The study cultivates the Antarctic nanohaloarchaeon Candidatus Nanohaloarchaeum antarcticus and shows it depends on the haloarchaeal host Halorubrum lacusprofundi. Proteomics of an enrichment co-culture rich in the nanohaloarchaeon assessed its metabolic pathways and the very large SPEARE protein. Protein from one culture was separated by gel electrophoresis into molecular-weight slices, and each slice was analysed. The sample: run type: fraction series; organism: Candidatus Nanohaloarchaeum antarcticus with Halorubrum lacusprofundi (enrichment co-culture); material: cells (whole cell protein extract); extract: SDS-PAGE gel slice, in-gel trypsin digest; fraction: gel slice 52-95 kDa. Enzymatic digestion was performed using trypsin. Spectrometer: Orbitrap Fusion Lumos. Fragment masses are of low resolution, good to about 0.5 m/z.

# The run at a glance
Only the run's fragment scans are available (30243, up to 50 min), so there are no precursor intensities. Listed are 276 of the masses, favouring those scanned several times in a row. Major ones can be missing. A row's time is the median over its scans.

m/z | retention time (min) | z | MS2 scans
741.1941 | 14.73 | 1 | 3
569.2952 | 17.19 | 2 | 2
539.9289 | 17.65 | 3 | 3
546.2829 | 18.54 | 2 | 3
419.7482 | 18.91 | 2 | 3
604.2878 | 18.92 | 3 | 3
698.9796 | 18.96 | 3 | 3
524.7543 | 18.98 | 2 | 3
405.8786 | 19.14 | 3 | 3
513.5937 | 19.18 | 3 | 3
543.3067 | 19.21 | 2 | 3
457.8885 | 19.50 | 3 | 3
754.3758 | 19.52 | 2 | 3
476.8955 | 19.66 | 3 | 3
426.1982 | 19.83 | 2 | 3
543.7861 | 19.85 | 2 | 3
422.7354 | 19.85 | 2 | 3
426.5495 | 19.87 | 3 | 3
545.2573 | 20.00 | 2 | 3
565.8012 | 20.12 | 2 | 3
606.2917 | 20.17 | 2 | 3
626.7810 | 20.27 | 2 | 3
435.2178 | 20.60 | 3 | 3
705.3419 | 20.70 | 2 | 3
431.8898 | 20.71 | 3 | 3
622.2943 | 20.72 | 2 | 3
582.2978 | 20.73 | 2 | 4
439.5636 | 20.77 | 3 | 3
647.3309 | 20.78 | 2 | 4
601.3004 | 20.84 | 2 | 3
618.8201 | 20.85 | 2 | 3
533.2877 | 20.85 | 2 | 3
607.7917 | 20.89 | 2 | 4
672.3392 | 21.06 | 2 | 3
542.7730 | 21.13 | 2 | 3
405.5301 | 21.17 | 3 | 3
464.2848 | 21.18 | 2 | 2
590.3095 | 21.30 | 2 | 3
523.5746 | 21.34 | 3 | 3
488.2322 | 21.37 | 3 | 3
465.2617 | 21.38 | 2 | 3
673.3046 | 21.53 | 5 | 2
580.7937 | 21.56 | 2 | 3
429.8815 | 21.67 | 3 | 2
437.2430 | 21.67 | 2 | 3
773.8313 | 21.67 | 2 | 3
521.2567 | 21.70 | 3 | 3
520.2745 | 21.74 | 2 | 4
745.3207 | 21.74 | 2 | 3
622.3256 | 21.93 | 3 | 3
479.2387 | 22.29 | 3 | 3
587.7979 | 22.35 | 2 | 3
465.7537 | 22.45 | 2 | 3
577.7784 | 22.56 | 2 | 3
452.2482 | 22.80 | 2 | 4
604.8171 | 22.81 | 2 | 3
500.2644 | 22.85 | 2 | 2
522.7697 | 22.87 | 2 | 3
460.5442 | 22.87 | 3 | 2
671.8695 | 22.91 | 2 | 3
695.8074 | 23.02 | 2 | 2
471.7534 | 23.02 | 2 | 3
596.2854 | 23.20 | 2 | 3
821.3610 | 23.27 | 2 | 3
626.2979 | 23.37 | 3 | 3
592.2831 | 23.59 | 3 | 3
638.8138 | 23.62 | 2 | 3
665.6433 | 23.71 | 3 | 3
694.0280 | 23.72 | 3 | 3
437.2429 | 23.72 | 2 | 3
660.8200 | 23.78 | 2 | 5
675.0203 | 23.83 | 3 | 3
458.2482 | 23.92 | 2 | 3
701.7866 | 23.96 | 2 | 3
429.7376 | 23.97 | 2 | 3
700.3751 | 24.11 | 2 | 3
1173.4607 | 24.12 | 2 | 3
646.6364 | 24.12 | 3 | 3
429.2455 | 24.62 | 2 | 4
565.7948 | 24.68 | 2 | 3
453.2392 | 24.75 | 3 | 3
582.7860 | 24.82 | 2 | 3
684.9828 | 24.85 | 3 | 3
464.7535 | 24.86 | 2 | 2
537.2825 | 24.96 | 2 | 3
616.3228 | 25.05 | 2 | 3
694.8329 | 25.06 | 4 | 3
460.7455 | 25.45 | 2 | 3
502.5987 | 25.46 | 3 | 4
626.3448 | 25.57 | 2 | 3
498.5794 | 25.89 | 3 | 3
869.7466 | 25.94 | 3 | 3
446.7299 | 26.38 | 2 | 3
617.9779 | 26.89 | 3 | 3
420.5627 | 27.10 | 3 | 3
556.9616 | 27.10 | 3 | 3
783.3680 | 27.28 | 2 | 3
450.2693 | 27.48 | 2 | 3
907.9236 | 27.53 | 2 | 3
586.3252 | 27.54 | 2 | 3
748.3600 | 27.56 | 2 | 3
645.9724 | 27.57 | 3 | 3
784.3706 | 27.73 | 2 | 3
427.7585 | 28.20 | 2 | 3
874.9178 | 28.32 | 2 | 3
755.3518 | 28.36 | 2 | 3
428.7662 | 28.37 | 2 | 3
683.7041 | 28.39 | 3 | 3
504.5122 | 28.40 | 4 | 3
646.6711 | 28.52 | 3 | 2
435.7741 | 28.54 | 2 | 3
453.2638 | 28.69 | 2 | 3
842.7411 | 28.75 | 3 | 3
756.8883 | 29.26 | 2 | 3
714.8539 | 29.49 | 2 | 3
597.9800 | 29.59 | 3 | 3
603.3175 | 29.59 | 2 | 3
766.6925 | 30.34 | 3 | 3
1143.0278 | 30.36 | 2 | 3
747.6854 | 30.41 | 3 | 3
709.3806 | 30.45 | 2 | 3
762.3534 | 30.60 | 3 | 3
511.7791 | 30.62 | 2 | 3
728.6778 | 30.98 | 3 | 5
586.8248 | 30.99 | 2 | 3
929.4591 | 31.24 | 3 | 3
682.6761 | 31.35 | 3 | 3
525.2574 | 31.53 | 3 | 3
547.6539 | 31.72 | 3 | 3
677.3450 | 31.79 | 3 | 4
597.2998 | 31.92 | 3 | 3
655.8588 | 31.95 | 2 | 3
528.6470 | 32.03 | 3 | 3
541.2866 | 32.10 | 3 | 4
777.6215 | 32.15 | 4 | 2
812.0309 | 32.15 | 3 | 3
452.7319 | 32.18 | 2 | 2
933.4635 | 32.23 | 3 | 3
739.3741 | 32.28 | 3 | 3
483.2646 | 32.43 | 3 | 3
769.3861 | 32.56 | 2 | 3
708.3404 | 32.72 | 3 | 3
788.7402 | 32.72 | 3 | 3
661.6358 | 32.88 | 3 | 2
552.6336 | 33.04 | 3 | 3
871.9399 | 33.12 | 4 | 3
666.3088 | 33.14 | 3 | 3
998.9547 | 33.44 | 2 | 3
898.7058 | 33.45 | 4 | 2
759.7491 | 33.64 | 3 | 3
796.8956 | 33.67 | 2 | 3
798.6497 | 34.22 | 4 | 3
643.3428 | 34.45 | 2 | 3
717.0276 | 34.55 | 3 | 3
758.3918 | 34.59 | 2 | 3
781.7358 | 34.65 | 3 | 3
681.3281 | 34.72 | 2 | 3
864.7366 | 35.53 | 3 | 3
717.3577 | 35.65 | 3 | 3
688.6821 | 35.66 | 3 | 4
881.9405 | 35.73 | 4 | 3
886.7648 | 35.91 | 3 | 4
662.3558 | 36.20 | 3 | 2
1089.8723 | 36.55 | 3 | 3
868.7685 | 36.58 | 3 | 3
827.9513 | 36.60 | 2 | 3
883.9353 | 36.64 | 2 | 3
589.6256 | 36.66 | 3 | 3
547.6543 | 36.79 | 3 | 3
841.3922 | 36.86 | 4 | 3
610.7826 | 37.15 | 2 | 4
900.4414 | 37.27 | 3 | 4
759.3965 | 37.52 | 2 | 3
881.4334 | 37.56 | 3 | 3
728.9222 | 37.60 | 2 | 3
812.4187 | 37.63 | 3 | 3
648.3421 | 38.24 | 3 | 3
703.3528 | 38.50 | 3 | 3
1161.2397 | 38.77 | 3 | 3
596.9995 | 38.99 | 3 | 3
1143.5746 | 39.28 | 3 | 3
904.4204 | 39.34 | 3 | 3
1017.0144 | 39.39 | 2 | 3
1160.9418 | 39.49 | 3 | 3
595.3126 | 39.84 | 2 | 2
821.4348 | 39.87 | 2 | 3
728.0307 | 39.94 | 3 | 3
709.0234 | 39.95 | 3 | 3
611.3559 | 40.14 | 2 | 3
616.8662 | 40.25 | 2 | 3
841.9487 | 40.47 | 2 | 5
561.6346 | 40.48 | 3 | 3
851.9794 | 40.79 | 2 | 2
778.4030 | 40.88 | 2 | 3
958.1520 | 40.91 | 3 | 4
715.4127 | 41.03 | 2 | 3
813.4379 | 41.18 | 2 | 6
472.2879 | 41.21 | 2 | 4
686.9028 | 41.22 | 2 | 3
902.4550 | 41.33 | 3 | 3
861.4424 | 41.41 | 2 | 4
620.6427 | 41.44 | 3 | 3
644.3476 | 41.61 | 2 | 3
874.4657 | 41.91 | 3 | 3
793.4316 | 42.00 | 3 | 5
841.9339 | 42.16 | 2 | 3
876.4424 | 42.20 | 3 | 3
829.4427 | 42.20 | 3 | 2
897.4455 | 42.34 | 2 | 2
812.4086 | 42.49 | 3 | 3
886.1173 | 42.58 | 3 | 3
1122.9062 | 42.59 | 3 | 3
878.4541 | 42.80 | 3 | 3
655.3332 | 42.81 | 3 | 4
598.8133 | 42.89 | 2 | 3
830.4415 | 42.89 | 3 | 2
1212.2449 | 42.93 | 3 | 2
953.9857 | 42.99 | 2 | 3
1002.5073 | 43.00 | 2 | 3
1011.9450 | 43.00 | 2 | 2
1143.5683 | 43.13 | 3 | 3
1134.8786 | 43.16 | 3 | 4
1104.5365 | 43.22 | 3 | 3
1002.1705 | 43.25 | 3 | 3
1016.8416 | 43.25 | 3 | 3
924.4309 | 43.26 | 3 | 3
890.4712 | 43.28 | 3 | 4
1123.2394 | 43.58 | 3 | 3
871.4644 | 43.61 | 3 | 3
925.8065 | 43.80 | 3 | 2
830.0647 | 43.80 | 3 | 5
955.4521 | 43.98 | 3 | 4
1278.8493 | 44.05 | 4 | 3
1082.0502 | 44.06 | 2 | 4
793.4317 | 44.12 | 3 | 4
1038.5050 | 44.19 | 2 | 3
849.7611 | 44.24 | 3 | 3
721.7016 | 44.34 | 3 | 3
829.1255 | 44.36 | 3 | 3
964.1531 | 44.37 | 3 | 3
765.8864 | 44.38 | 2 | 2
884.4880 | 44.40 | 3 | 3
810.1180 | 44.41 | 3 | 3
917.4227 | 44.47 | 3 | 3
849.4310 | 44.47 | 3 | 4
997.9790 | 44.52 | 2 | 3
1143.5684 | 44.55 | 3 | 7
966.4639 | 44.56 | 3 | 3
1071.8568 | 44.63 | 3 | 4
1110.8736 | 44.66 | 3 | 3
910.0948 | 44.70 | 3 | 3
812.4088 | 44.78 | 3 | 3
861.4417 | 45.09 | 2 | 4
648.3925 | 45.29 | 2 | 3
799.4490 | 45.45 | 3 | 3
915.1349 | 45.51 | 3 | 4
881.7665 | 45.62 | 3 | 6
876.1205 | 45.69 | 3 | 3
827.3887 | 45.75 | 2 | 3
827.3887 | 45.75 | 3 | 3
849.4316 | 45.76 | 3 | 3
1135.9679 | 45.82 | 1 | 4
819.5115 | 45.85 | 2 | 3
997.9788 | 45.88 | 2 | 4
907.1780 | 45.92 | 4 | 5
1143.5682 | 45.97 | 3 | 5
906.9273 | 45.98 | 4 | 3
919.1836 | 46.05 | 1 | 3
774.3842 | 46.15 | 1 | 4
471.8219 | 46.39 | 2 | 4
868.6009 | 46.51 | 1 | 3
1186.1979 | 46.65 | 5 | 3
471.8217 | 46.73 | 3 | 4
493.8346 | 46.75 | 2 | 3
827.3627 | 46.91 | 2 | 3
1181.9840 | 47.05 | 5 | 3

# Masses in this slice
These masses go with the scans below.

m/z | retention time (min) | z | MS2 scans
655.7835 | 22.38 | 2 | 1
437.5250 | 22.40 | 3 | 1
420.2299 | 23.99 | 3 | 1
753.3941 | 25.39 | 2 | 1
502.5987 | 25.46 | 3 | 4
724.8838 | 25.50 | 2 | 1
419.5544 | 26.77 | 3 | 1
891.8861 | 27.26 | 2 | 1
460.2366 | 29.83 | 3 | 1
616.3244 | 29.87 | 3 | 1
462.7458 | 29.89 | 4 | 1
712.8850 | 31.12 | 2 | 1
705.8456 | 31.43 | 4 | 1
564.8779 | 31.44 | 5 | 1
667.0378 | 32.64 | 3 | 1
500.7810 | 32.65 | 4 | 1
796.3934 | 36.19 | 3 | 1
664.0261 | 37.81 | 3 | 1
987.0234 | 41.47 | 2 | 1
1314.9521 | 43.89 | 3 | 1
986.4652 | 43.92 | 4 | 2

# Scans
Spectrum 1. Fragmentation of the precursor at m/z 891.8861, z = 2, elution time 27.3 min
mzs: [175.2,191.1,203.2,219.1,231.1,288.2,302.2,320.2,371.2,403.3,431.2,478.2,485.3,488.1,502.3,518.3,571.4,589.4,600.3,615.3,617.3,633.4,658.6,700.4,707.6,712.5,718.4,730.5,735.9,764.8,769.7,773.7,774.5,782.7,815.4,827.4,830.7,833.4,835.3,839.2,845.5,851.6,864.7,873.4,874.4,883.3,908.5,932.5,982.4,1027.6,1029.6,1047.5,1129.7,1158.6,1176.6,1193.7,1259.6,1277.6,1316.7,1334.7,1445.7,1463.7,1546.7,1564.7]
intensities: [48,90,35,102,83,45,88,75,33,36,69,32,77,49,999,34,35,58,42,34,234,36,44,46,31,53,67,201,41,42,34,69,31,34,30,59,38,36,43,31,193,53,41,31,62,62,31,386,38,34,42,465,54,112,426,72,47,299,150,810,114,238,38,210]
Peak assignments: 502.3 y_4, 1334.7 y_12, 1047.5 y_9, 1176.6 y_10, 932.5 y_8, 1277.6 y_11, 1463.7 y_13, 617.3 y_5, 1564.7 y_14, 730.5 y_6, 845.5 y_7, 1316.7 y_12-H2O, 1445.7 y_13-H2O, 1158.6 y_10-H2O, 219.1 b_2, 191.1 a_2, 302.2 b_3-H2O, 485.3 y_4-NH3, 320.2 b_3, 431.2 b_4-H2O, 718.4 b_7-H2O, 827.4 y_7-H2O, 589.4 b_6-H2O, 712.5 y_6-H2O, 175.2 y_1, 1259.6 y_11-H2O, 1029.6 y_9-H2O, 600.3 y_5-NH3, 1546.7 y_14-H2O, 833.4 b_8-H2O, 478.2 a_5
Candidate: AFTEGTEDSDIDPTER
Certainty: confident

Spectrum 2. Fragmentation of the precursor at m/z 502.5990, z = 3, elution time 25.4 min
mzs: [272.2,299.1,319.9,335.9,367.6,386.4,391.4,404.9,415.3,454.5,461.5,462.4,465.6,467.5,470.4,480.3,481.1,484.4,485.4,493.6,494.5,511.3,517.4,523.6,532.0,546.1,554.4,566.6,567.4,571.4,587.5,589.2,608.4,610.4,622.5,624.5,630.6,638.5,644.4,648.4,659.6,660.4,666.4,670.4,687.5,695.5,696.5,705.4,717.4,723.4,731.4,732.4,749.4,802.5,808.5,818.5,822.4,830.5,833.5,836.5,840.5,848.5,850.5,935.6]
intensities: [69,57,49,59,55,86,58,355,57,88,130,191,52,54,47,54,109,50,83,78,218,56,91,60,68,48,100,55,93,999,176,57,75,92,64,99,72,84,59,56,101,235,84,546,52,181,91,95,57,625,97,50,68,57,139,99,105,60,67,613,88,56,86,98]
Peak assignments: 571.4 y_5, 723.4 b_7, 836.5 b_8, 670.4 y_6, 554.4 y_5-NH3, 818.5 b_8-H2O, 935.6 b_9, 705.4 b_7-H2O, 567.4 b_5, 840.5 y_8, 386.4 y_3, 666.4 b_6 or b_13^2, 272.2 y_2, 648.4 b_6-H2O, 480.3 b_4, 470.4 y_9^2
Candidate: LDGH(cam)SVGIVANNPR
Certainty: doubtful
Not ruled out: (cam)-LDGHSVGIVANNPR (doubtful); LD(cam)GHSVGIVANNPR (doubtful)

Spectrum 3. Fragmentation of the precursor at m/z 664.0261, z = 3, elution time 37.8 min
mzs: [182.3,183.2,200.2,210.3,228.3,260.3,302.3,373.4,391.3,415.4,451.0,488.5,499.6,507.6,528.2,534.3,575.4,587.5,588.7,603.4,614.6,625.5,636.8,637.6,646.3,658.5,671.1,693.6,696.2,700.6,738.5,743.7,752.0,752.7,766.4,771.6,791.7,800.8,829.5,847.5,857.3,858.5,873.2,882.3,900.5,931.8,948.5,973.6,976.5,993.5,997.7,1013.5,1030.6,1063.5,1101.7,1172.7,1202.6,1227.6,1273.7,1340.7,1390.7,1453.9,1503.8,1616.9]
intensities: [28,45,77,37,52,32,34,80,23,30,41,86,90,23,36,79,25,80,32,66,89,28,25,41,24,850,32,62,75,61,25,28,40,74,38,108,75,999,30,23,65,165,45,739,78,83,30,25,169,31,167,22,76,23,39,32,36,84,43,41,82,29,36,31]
Peak assignments: 800.8 y_14^2, 882.3 y_15^2, 976.5 b_8-NH3, 997.7 y_9, 771.6 y_7, 499.6 y_9^2, 931.8 y_16^2, 587.5 y_5, 373.4 y_3, 900.5 y_8, 200.2 a_2, 700.6 y_6, 228.3 b_2, 1273.7 b_11-NH3, 451.0 y_8^2, 210.3 b_2-H2O, 260.3 y_2, 588.7 y_5 iso1, 993.5 b_8, 391.3 b_3, 847.5 b_7-NH3
Candidate: QVYPGRYEPEALVDLLK
Certainty: confident

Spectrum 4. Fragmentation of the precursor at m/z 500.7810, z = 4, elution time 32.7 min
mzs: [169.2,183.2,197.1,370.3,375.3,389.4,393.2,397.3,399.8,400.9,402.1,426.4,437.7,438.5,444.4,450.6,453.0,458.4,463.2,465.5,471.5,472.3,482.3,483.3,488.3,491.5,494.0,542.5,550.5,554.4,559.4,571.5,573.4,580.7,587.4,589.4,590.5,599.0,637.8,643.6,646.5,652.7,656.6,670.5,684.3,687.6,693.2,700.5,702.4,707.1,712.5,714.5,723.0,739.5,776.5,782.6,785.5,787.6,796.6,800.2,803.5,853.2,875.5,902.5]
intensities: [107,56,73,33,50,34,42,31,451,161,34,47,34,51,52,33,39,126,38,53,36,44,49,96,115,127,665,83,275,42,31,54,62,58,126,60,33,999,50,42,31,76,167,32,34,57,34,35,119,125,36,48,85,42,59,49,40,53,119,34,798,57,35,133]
Peak assignments: 599.0 y_11^2, 803.5 b_7, 494.0 y_9^2, 399.8 y_11^3, 550.5 y_10^2, 656.6 y_12^2, 458.4 y_8^2, 587.4 b_5, 707.1 y_13^2, 488.3 b_4, 444.4 y_3, 375.3 b_3, 785.5 b_7-H2O, 670.5 b_6-H2O
Candidate: M(ox)KVLVTDPIADAGLDRLR selected as M+1
Certainty: confident

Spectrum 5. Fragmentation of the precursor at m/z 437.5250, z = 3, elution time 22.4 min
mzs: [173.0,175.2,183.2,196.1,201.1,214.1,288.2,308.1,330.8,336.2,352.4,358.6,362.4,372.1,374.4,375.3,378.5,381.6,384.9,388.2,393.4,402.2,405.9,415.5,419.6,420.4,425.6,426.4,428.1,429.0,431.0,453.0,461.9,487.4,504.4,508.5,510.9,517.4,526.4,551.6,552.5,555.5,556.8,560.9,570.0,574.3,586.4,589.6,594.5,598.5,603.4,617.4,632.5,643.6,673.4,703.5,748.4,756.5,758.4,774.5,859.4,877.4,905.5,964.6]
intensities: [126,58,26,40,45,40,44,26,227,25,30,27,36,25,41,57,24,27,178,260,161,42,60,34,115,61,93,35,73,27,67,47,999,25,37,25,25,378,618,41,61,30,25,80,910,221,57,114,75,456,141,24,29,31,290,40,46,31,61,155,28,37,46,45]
Peak assignments: 461.9 y_7^2, 570.0 y_9^2, 526.4 y_8^2, 598.5 y_10^2, 517.4 y_8-H2O^2, 388.2 y_6^2, 330.8 y_5^2, 393.4 y_10-H2O^3, 173.0 b_2, 589.6 y_10-H2O^2, 560.9 y_9-H2O^2, 175.2 y_1, 375.3 y_3
Candidate: DGSEFDREAER
Certainty: confident

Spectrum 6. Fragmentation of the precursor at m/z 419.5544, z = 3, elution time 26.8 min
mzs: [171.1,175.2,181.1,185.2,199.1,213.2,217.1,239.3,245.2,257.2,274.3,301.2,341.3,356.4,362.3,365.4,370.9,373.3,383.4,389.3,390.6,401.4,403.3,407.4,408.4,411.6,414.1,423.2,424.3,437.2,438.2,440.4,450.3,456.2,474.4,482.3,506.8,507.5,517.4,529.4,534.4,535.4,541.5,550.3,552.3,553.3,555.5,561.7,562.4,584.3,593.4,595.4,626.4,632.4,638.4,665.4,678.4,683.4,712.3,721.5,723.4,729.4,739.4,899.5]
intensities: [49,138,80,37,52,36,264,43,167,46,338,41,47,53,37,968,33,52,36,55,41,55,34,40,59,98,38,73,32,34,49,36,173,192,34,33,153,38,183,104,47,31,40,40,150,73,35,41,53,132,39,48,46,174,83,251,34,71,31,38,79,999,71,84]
Peak assignments: 729.4 y_6, 365.4 y_6^2, 274.3 y_2, 217.1 a_2, 517.4 y_4, 632.4 y_5, 450.3 y_8^2, 245.2 b_2, 506.8 y_9^2, 175.2 y_1, 899.5 y_8, 389.3 y_3, 257.2 y_2-NH3
Candidate: DEIGIPDKDVR
Certainty: confident

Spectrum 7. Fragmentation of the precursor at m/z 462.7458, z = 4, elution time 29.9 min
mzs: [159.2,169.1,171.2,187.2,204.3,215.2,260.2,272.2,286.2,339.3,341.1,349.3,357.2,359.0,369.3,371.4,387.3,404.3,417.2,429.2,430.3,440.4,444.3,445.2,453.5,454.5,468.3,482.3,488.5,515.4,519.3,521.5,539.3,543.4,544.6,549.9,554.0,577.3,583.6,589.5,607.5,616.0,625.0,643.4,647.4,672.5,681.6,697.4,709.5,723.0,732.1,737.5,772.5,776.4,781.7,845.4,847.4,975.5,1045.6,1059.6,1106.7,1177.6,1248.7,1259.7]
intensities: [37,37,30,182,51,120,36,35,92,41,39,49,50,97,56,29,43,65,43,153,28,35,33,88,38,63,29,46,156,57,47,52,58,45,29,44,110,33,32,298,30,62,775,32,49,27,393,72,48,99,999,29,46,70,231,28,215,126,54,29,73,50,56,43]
Peak assignments: 732.1 y_14^2, 625.0 y_12^2, 681.6 y_13^2, 589.5 y_11^2, 781.7 y_15^2, 847.4 y_8, 187.2 a_2 or y_2-NH3, 488.5 y_9^2, 975.5 y_9, 215.2 b_2, 554.0 y_10^2, 286.2 b_3, 1106.7 y_10, 776.4 y_7, 404.3 y_4, 1248.7 y_12, 204.3 y_2, 357.2 a_4, 1177.6 y_11, 647.4 y_6, 519.3 y_5, 260.2 y_5^2
Candidate: VDAVTLAAMKAEKDAEGK selected as M+1
Certainty: confident

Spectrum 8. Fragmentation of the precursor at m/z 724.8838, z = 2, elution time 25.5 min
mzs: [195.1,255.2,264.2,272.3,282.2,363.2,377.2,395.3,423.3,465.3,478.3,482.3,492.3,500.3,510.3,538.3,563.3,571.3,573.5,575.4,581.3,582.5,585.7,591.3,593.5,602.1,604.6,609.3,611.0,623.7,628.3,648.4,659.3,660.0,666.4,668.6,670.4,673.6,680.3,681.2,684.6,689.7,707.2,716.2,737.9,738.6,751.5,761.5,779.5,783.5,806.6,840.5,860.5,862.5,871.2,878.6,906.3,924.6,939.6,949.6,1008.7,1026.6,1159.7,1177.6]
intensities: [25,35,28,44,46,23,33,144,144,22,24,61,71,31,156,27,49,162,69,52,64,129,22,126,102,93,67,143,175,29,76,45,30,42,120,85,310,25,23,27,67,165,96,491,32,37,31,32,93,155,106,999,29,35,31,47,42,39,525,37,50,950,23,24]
Peak assignments: 840.5 y_8, 1026.6 y_10, 939.6 y_9, 716.2 precursor-H2O^2, 670.4 y_6, 611.0 y_12^2, 571.3 y_5, 510.3 b_5, 783.5 y_7, 395.3 a_4, 423.3 b_4, 609.3 b_6, 582.5 y_11^2, 591.3 b_6-H2O, 666.4 b_7, 779.5 b_8, 668.6 y_13^2, 492.3 b_5-H2O, 581.3 a_6, 1008.7 y_10-H2O, 878.6 b_9, 648.4 b_7-H2O, 272.3 y_2, 949.6 b_10, 255.2 y_2-NH3, 761.5 b_8-H2O, 751.5 a_8, 500.3 y_4, 860.5 b_9-H2O, 1177.6 b_12, 1159.7 b_12-H2O
Candidate: LDGHSVGIVANNPR
Certainty: confident

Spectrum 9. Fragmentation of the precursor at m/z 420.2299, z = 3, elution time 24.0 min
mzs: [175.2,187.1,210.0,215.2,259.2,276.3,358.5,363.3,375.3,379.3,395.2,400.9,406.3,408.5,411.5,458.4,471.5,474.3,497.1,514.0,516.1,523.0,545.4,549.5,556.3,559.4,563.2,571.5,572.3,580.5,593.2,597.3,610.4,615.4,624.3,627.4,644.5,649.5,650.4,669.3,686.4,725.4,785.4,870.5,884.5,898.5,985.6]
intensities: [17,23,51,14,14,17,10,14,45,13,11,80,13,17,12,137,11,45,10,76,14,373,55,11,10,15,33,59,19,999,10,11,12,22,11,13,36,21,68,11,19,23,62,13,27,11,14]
Peak assignments: 580.5 y_10^2, 523.0 y_9^2, 458.4 y_8^2, 400.9 y_7^2, 514.0 y_9-H2O^2, 785.4 b_7, 571.5 y_10-H2O^2, 545.4 y_5, 375.3 y_3, 474.3 y_4, 644.5 y_6, 884.5 b_8, 187.1 a_2, 615.4 b_5
Candidate: VDEDRVAVVTR
Certainty: confident

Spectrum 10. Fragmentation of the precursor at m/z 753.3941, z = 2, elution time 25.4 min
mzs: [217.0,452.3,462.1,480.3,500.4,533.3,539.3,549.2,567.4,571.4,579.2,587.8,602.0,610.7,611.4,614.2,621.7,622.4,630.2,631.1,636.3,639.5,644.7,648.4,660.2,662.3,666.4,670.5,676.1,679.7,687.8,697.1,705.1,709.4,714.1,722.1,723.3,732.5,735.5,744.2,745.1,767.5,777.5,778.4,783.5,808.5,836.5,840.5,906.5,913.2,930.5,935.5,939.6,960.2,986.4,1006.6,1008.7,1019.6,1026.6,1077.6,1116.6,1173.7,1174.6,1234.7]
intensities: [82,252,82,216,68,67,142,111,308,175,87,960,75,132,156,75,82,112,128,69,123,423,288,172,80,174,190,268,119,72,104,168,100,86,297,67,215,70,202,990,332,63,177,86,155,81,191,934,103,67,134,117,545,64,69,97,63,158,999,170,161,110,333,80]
Peak assignments: none
Candidate: none found

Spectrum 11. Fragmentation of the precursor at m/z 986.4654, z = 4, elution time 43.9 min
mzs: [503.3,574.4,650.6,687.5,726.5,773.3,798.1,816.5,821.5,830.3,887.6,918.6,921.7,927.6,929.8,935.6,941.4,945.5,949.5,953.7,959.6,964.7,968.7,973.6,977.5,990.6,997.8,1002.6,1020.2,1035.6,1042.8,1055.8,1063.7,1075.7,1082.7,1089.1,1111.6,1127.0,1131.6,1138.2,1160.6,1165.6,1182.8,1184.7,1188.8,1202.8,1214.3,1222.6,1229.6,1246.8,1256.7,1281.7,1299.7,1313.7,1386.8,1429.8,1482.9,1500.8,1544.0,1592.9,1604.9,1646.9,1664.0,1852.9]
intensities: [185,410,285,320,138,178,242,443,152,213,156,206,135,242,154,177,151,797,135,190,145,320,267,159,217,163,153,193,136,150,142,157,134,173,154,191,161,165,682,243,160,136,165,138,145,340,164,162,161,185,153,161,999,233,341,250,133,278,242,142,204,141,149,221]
Peak assignments: 1299.7 y_11, 945.5 y_8, 1131.6 y_9, 816.5 y_7, 574.4 y_5, 1386.8 y_12, 1202.8 y_10, 687.5 y_6, 650.6 y_11^2, 1500.8 y_13, 1313.7 b_23-H2O^2, 1852.9 b_17, 977.5 a_10, 503.3 y_4, 1281.7 y_11-H2O, 1664.0 y_14, 1184.7 y_10-H2O, 1020.2 b_18^2, 1482.9 y_13-H2O
Candidate: AVMEEAGYGPDNRFSLDWLQYNSPAWEEIANTLR
Certainty: fairly confident

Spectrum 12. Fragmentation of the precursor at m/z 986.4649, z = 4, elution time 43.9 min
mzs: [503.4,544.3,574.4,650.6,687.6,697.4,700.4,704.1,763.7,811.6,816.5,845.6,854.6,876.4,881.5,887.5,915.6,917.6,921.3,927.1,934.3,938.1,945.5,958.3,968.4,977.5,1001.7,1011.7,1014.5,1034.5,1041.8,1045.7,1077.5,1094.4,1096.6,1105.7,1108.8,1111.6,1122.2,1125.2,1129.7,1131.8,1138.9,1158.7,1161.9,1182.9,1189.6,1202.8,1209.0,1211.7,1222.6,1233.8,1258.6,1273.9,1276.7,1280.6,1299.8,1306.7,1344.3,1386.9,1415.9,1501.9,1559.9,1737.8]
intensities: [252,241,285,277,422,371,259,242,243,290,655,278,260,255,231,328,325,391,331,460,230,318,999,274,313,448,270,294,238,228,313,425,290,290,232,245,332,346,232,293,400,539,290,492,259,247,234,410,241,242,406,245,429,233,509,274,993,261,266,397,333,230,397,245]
Same precursor as scan 11 and at about the same time. Recurring here: scan 11's y_6, y_7, y_8, y_9, y_10, y_11, y_11^2 and y_12.
Peak assignments: 945.5 y_8, 1299.8 y_11, 816.5 y_7, 1131.8 y_9, 927.1 b_17^2, 1258.6 y_32^3, 687.6 y_6, 1202.8 y_10, 1386.9 y_12, 574.4 y_5, 650.6 y_11^2, 503.4 y_4, 1737.8 b_16
Candidate: AVMEEAGYGPDNRFSLDWLQYNSPAWEEIANTLR
Certainty: fairly confident

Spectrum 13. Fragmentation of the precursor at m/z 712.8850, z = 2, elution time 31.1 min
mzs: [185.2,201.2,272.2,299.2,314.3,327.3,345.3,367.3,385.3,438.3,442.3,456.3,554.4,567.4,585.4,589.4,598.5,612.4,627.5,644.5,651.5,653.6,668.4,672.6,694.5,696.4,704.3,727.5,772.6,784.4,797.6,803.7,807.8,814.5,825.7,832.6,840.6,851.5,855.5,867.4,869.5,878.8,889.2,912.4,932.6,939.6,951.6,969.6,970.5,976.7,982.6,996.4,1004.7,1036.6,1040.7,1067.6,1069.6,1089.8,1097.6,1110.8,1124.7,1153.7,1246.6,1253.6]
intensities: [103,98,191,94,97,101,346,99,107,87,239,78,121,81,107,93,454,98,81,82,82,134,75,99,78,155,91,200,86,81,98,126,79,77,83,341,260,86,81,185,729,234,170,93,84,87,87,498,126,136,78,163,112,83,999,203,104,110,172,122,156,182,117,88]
Peak assignments: 1040.7 y_10, 969.6 y_9, 598.5 y_6, 345.3 y_3, 840.6 y_8, 727.5 y_7, 272.2 b_3, 1153.7 y_11, 970.5 y_9 iso1, 585.4 b_6, 385.3 b_4, 327.3 y_3-H2O, 367.3 b_4-H2O, 201.2 b_2, 438.3 b_5-H2O, 567.4 b_6-H2O, 456.3 b_5
Candidate: EAALAEIEPGVPTK
Certainty: confident

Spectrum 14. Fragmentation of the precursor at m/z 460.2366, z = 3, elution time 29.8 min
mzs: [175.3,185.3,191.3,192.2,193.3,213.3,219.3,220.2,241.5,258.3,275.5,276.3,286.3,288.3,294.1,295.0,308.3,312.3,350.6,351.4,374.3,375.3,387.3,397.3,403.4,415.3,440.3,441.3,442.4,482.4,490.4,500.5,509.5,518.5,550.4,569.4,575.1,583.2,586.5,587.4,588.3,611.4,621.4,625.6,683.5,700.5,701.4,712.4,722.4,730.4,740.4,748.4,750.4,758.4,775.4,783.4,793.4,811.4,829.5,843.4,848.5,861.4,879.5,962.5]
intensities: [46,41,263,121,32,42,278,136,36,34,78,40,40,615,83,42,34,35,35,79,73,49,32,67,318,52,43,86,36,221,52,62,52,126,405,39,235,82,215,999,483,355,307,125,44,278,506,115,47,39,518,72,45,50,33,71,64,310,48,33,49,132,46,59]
Peak assignments: 288.3 y_2, 550.4 y_4, 403.4 y_3, 621.4 y_5, 575.1 y_9^2, 482.4 b_4-H2O, 861.4 y_7-H2O, 518.5 y_8^2, 625.6 y_10^2, 500.5 b_4, 415.3 b_7^2, 758.4 b_6, 829.5 b_7, 175.3 y_1, 879.5 y_7, 750.4 y_6, 440.3 y_7^2
Candidate: ETLREEAFDLR
Certainty: confident

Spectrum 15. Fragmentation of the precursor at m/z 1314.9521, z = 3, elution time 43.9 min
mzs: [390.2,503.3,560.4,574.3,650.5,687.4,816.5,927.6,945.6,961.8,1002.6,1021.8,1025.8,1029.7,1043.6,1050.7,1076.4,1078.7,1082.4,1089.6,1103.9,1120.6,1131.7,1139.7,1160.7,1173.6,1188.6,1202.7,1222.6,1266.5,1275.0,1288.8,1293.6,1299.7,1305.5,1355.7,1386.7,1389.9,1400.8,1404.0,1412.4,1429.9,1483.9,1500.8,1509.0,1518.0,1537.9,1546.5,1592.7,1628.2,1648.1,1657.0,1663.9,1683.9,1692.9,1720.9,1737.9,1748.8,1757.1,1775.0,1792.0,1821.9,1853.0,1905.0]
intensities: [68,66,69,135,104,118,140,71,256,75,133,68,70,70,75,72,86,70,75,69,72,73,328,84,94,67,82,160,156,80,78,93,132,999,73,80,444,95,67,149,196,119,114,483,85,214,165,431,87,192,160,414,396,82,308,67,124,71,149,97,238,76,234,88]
The same neutral mass as scan 11, in a different charge state and at about the same time. The peaks in common include scan 11's y_8, y_9, y_10, y_11, y_11^2, y_12, y_13 and y_14.
Peak assignments: 1299.7 y_11, 1500.8 y_13, 1386.7 y_12, 1546.5 y_26^2, 1657.0 y_28^2, 1663.9 y_14, 1131.7 y_9, 945.6 y_8, 1792.0 y_15, 1853.0 b_17, 1412.4 y_23^2, 1537.9 b_14 or y_26-H2O^2, 1202.7 y_10, 1648.1 y_28-H2O^2, 1757.1 y_30^2, 816.5 y_7, 574.3 y_5, 1737.9 b_16, 687.4 y_6, 650.5 y_11^2, 1905.0 y_16, 1076.4 b_19^2, 1120.6 b_11, 1103.9 y_18^2, 560.4 b_5, 503.3 y_4
Candidate: AVMEEAGYGPDNRFSLDWLQYNSPAWEEIANTLR
Certainty: confident

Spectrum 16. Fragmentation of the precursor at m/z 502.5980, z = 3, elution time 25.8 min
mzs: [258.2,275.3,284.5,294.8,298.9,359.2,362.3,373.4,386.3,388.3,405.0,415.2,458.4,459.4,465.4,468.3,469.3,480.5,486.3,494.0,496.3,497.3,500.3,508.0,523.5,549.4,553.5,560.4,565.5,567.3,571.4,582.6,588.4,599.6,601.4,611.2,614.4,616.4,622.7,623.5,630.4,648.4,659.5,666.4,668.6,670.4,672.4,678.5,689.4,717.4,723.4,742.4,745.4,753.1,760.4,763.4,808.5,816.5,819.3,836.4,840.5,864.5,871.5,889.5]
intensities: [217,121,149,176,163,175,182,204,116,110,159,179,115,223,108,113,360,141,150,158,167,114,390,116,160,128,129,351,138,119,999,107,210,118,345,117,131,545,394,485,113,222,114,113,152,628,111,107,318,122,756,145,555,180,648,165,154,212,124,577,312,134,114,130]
Compared with scan 8, the neutral mass is about 57.02 Da heavier. Recurring here: scan 8's y_4, y_5, y_6, y_8, y_11^2 and y_13^2. Shifted by that mass: scan 8's b_5 to 567.3, b_7 to 723.4, b_8 to 836.4.
Peak assignments: 571.4 y_5, 723.4 b_7, 670.4 y_6, 836.4 b_8, 500.3 y_4, 840.5 y_8, 648.4 b_6-H2O, 258.2 a_2, 362.3 b_7^2, 668.6 y_13^2, 567.3 b_5, 386.3 y_3, 666.4 b_6 or b_13^2, 468.3 b_9^2, 582.6 y_11^2
Candidate: (cam)-LDGHSVGIVANNPR
Certainty: tentative
Not ruled out: LD(cam)GHSVGIVANNPR (doubtful); LDGH(cam)SVGIVANNPR (doubtful)

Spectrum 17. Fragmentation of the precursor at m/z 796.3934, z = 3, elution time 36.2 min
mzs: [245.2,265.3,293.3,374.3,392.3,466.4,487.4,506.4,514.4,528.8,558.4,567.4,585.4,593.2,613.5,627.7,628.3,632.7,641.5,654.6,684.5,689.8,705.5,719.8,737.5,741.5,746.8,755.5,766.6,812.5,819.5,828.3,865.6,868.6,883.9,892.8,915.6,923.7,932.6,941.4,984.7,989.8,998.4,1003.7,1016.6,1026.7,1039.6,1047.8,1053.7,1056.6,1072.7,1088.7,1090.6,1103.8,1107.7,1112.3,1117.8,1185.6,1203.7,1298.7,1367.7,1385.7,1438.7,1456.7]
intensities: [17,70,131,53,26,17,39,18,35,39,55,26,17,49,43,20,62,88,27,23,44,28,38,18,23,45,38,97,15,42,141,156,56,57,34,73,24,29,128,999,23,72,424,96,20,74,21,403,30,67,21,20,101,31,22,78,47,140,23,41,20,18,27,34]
Peak assignments: 941.4 y_17^2, 998.4 y_18^2, 1047.8 y_19^2, 828.3 y_15^2, 293.3 b_2, 1090.6 y_11-NH3, 632.7 y_12^2, 1112.3 y_20^2, 892.8 y_16^2, 265.3 a_2, 865.6 y_9, 689.8 y_13^2, 392.3 b_3, 567.4 y_5, 1107.7 y_11
Candidate: YEVNPEYIDRLEAGGLTFSGR selected as M+1
Certainty: confident

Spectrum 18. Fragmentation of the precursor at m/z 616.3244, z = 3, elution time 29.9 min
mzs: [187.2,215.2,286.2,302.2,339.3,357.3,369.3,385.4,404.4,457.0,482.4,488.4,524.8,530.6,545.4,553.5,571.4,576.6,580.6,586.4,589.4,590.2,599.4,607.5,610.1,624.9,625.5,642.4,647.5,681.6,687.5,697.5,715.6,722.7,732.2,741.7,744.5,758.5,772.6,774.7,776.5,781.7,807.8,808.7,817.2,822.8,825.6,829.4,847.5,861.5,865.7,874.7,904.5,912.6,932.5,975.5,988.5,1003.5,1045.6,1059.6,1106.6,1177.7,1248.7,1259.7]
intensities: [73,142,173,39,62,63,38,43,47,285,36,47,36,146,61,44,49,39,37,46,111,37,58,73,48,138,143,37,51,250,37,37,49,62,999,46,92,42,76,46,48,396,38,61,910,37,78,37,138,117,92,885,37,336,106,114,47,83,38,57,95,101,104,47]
Peak assignments: 732.2 y_14^2, 817.2 y_16^2, 874.7 y_17^2, 781.7 y_15^2, 681.6 y_13^2, 286.2 b_3, 215.2 b_2, 847.5 y_8, 624.9 y_12^2, 975.5 y_9, 589.4 y_11^2, 1248.7 y_12, 1177.7 y_11, 1106.6 y_10, 865.7 y_17-H2O^2, 599.4 b_6, 647.5 y_6, 571.4 a_6, 776.5 y_7, 404.4 y_4, 385.4 b_4, 829.4 y_8-H2O
Candidate: VDAVTLAAMKAEKDAEGK
Certainty: confident

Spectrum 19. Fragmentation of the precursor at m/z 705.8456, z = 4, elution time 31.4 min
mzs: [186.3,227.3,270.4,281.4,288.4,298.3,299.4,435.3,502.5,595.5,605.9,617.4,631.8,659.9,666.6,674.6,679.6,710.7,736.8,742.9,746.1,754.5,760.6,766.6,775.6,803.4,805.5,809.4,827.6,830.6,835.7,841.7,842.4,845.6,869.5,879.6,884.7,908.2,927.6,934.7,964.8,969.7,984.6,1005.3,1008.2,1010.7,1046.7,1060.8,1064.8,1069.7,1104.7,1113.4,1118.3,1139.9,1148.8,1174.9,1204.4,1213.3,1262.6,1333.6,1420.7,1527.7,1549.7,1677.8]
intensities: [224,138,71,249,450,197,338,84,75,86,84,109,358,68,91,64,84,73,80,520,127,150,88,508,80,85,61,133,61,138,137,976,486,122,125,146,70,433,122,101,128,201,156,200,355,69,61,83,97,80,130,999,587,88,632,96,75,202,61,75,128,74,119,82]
Peak assignments: 1113.4 y_18^2, 841.7 y_21^3, 1148.8 y_19^2, 288.4 y_2, 908.2 y_14^2, 1008.2 y_16^2, 299.4 b_3, 281.4 b_3-H2O, 186.3 b_2, 1213.3 y_20^2, 984.6 y_8, 754.5 y_6, 830.6 y_13-H2O^2, 809.4 y_20^3, 1420.7 y_11, 964.8 y_15^2, 869.5 y_7, 1549.7 y_12, 617.4 y_5, 1064.8 y_17^2, 1139.9 y_19-H2O^2, 435.3 y_7^2, 605.9 y_14^3, 1677.8 y_13, 775.6 y_12^2, 502.5 y_4, 1204.4 y_20-H2O^2, 1333.6 y_10, 270.4 y_2-H2O
Candidate: GKLPEAPISIHQESWYDDHDVDLR
Certainty: confident

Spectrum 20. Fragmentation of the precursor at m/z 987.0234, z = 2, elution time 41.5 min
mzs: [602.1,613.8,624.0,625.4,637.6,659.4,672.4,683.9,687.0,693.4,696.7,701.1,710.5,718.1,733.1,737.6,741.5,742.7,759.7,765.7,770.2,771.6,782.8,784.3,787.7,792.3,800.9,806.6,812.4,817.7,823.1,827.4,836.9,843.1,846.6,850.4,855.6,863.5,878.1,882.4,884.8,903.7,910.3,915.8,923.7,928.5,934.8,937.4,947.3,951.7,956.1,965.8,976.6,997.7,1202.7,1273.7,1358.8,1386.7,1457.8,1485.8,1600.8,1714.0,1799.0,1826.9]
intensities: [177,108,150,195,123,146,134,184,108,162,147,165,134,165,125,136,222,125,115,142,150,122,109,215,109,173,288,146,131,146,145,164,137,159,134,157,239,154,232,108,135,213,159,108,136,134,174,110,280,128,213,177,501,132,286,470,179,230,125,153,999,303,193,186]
Against scan 3, this peptide measures about 17.02 Da lighter. Recurring here: that scan's y_7 and y_9. Shifted by that mass: that scan's b_8 to 976.6.
Peak assignments: 1600.8 b_14, 976.6 b_8, 1273.7 b_11, 1714.0 b_15, 1202.7 b_10, 1386.7 b_12, 1799.0 a_16, 1826.9 b_16, 1485.8 b_13, 997.7 y_9, 1457.8 a_13, 771.6 y_7
Candidate: (pyro)-QVYPGRYEPEALVDLLK
Certainty: confident

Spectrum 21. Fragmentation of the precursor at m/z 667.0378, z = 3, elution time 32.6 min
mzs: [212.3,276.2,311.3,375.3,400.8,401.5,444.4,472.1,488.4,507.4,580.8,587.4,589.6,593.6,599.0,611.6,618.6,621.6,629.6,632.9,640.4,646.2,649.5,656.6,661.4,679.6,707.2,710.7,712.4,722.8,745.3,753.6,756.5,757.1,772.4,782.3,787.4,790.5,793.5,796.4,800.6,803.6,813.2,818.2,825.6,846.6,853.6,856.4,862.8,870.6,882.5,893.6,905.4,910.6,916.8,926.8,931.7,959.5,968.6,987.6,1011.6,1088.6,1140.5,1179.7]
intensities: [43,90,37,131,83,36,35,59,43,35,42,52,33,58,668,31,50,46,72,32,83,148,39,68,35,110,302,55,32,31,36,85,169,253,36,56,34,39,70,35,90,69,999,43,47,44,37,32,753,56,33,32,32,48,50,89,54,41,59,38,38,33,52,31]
Peak assignments: 813.2 y_15^2, 862.8 y_16^2, 599.0 y_11^2, 707.2 y_13^2, 756.5 y_14^2, 375.3 b_3, 800.6 y_7, 276.2 b_2, 926.8 y_17^2, 400.8 y_7^2, 803.6 b_7, 656.6 y_12^2, 587.4 b_5, 488.4 b_4, 444.4 y_3, 507.4 b_9^2
Candidate: M(ox)KVLVTDPIADAGLDRLR
Certainty: confident

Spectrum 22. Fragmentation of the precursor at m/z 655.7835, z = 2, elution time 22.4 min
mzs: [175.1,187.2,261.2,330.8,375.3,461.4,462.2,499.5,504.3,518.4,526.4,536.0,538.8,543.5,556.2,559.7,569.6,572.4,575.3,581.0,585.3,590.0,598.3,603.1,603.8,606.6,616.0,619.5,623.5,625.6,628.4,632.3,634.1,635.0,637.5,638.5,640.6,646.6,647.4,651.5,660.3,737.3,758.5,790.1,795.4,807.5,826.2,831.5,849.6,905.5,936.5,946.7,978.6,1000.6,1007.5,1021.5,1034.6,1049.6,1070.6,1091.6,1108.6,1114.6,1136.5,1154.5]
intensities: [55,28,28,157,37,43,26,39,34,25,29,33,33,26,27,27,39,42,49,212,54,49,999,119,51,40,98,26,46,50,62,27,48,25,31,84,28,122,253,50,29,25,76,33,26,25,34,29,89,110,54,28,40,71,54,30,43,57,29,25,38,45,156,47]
Same neutral mass as scan 5, in a different charge state and at about the same time. The peaks in common include that scan's y_1, y_3, y_5^2 and y_10^2.
Peak assignments: 598.3 y_10^2, 330.8 y_5^2, 1136.5 b_10, 646.6 precursor-H2O^2, 905.5 y_7-NH3, 758.5 y_6-NH3, 175.1 y_1, 936.5 b_8, 1007.5 b_9, 1034.6 y_8-NH3, 375.3 y_3, 504.3 y_4, 660.3 y_5, 807.5 b_7, 518.4 b_5-H2O
Candidate: DGSEFDREAER
Certainty: confident

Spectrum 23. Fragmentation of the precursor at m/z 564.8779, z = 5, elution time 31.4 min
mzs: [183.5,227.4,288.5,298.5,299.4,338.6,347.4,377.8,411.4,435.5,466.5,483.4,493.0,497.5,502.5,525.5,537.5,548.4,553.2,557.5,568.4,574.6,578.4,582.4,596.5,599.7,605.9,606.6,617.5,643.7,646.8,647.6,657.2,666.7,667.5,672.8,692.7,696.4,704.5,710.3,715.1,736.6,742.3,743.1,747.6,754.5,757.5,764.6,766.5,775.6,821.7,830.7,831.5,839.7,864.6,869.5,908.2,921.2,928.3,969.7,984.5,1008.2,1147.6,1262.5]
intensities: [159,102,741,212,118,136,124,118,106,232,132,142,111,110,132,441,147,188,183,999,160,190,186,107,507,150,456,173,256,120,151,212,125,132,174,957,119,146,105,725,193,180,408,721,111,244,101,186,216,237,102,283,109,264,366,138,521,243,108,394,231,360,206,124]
The same neutral mass as scan 19, in a different charge state and at about the same time. Shared peaks include scan 19's y_6, y_7, y_7^2, y_8, y_12^2, y_14^2, y_14^3 and y_16^2.
Peak assignments: 672.8 y_16^3, 288.5 y_2, 710.3 y_17^3, 908.2 y_14^2, 596.5 b_6, 605.9 y_14^3, 525.5 b_5, 1008.2 y_16^2, 839.7 y_13^2, 617.5 y_5, 754.5 y_6, 775.6 y_12^2, 435.5 y_7^2, 984.5 y_8, 766.5 y_19^3 or y_12-H2O^2, 1147.6 y_9, 578.4 b_6-H2O, 667.5 y_10^2, 568.4 a_6, 869.5 y_7, 502.5 y_4, 347.4 b_7^2, 643.7 y_15^3, 377.8 y_6^2, 493.0 y_8^2
Candidate: GKLPEAPISIHQESWYDDHDVDLR
Certainty: confident

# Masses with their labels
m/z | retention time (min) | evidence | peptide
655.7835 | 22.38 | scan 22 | DGSEFDREAER
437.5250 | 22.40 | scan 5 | DGSEFDREAER
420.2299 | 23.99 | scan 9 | VDEDRVAVVTR
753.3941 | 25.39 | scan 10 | unknown
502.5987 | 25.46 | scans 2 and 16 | (cam)-LDGHSVGIVANNPR (site uncertain)
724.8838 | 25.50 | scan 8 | LDGHSVGIVANNPR
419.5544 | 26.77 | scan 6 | DEIGIPDKDVR
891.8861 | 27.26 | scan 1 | AFTEGTEDSDIDPTER
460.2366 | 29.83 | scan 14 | ETLREEAFDLR
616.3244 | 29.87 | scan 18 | VDAVTLAAMKAEKDAEGK
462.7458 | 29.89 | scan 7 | VDAVTLAAMKAEKDAEGK selected as M+1
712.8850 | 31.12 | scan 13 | EAALAEIEPGVPTK
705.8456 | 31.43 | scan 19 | GKLPEAPISIHQESWYDDHDVDLR
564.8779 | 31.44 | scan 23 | GKLPEAPISIHQESWYDDHDVDLR
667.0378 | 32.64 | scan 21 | M(ox)KVLVTDPIADAGLDRLR
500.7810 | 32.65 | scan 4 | M(ox)KVLVTDPIADAGLDRLR selected as M+1
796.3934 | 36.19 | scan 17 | YEVNPEYIDRLEAGGLTFSGR selected as M+1
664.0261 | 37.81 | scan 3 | QVYPGRYEPEALVDLLK
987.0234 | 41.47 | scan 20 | (pyro)-QVYPGRYEPEALVDLLK
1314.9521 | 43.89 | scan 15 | AVMEEAGYGPDNRFSLDWLQYNSPAWEEIANTLR
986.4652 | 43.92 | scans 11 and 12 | AVMEEAGYGPDNRFSLDWLQYNSPAWEEIANTLR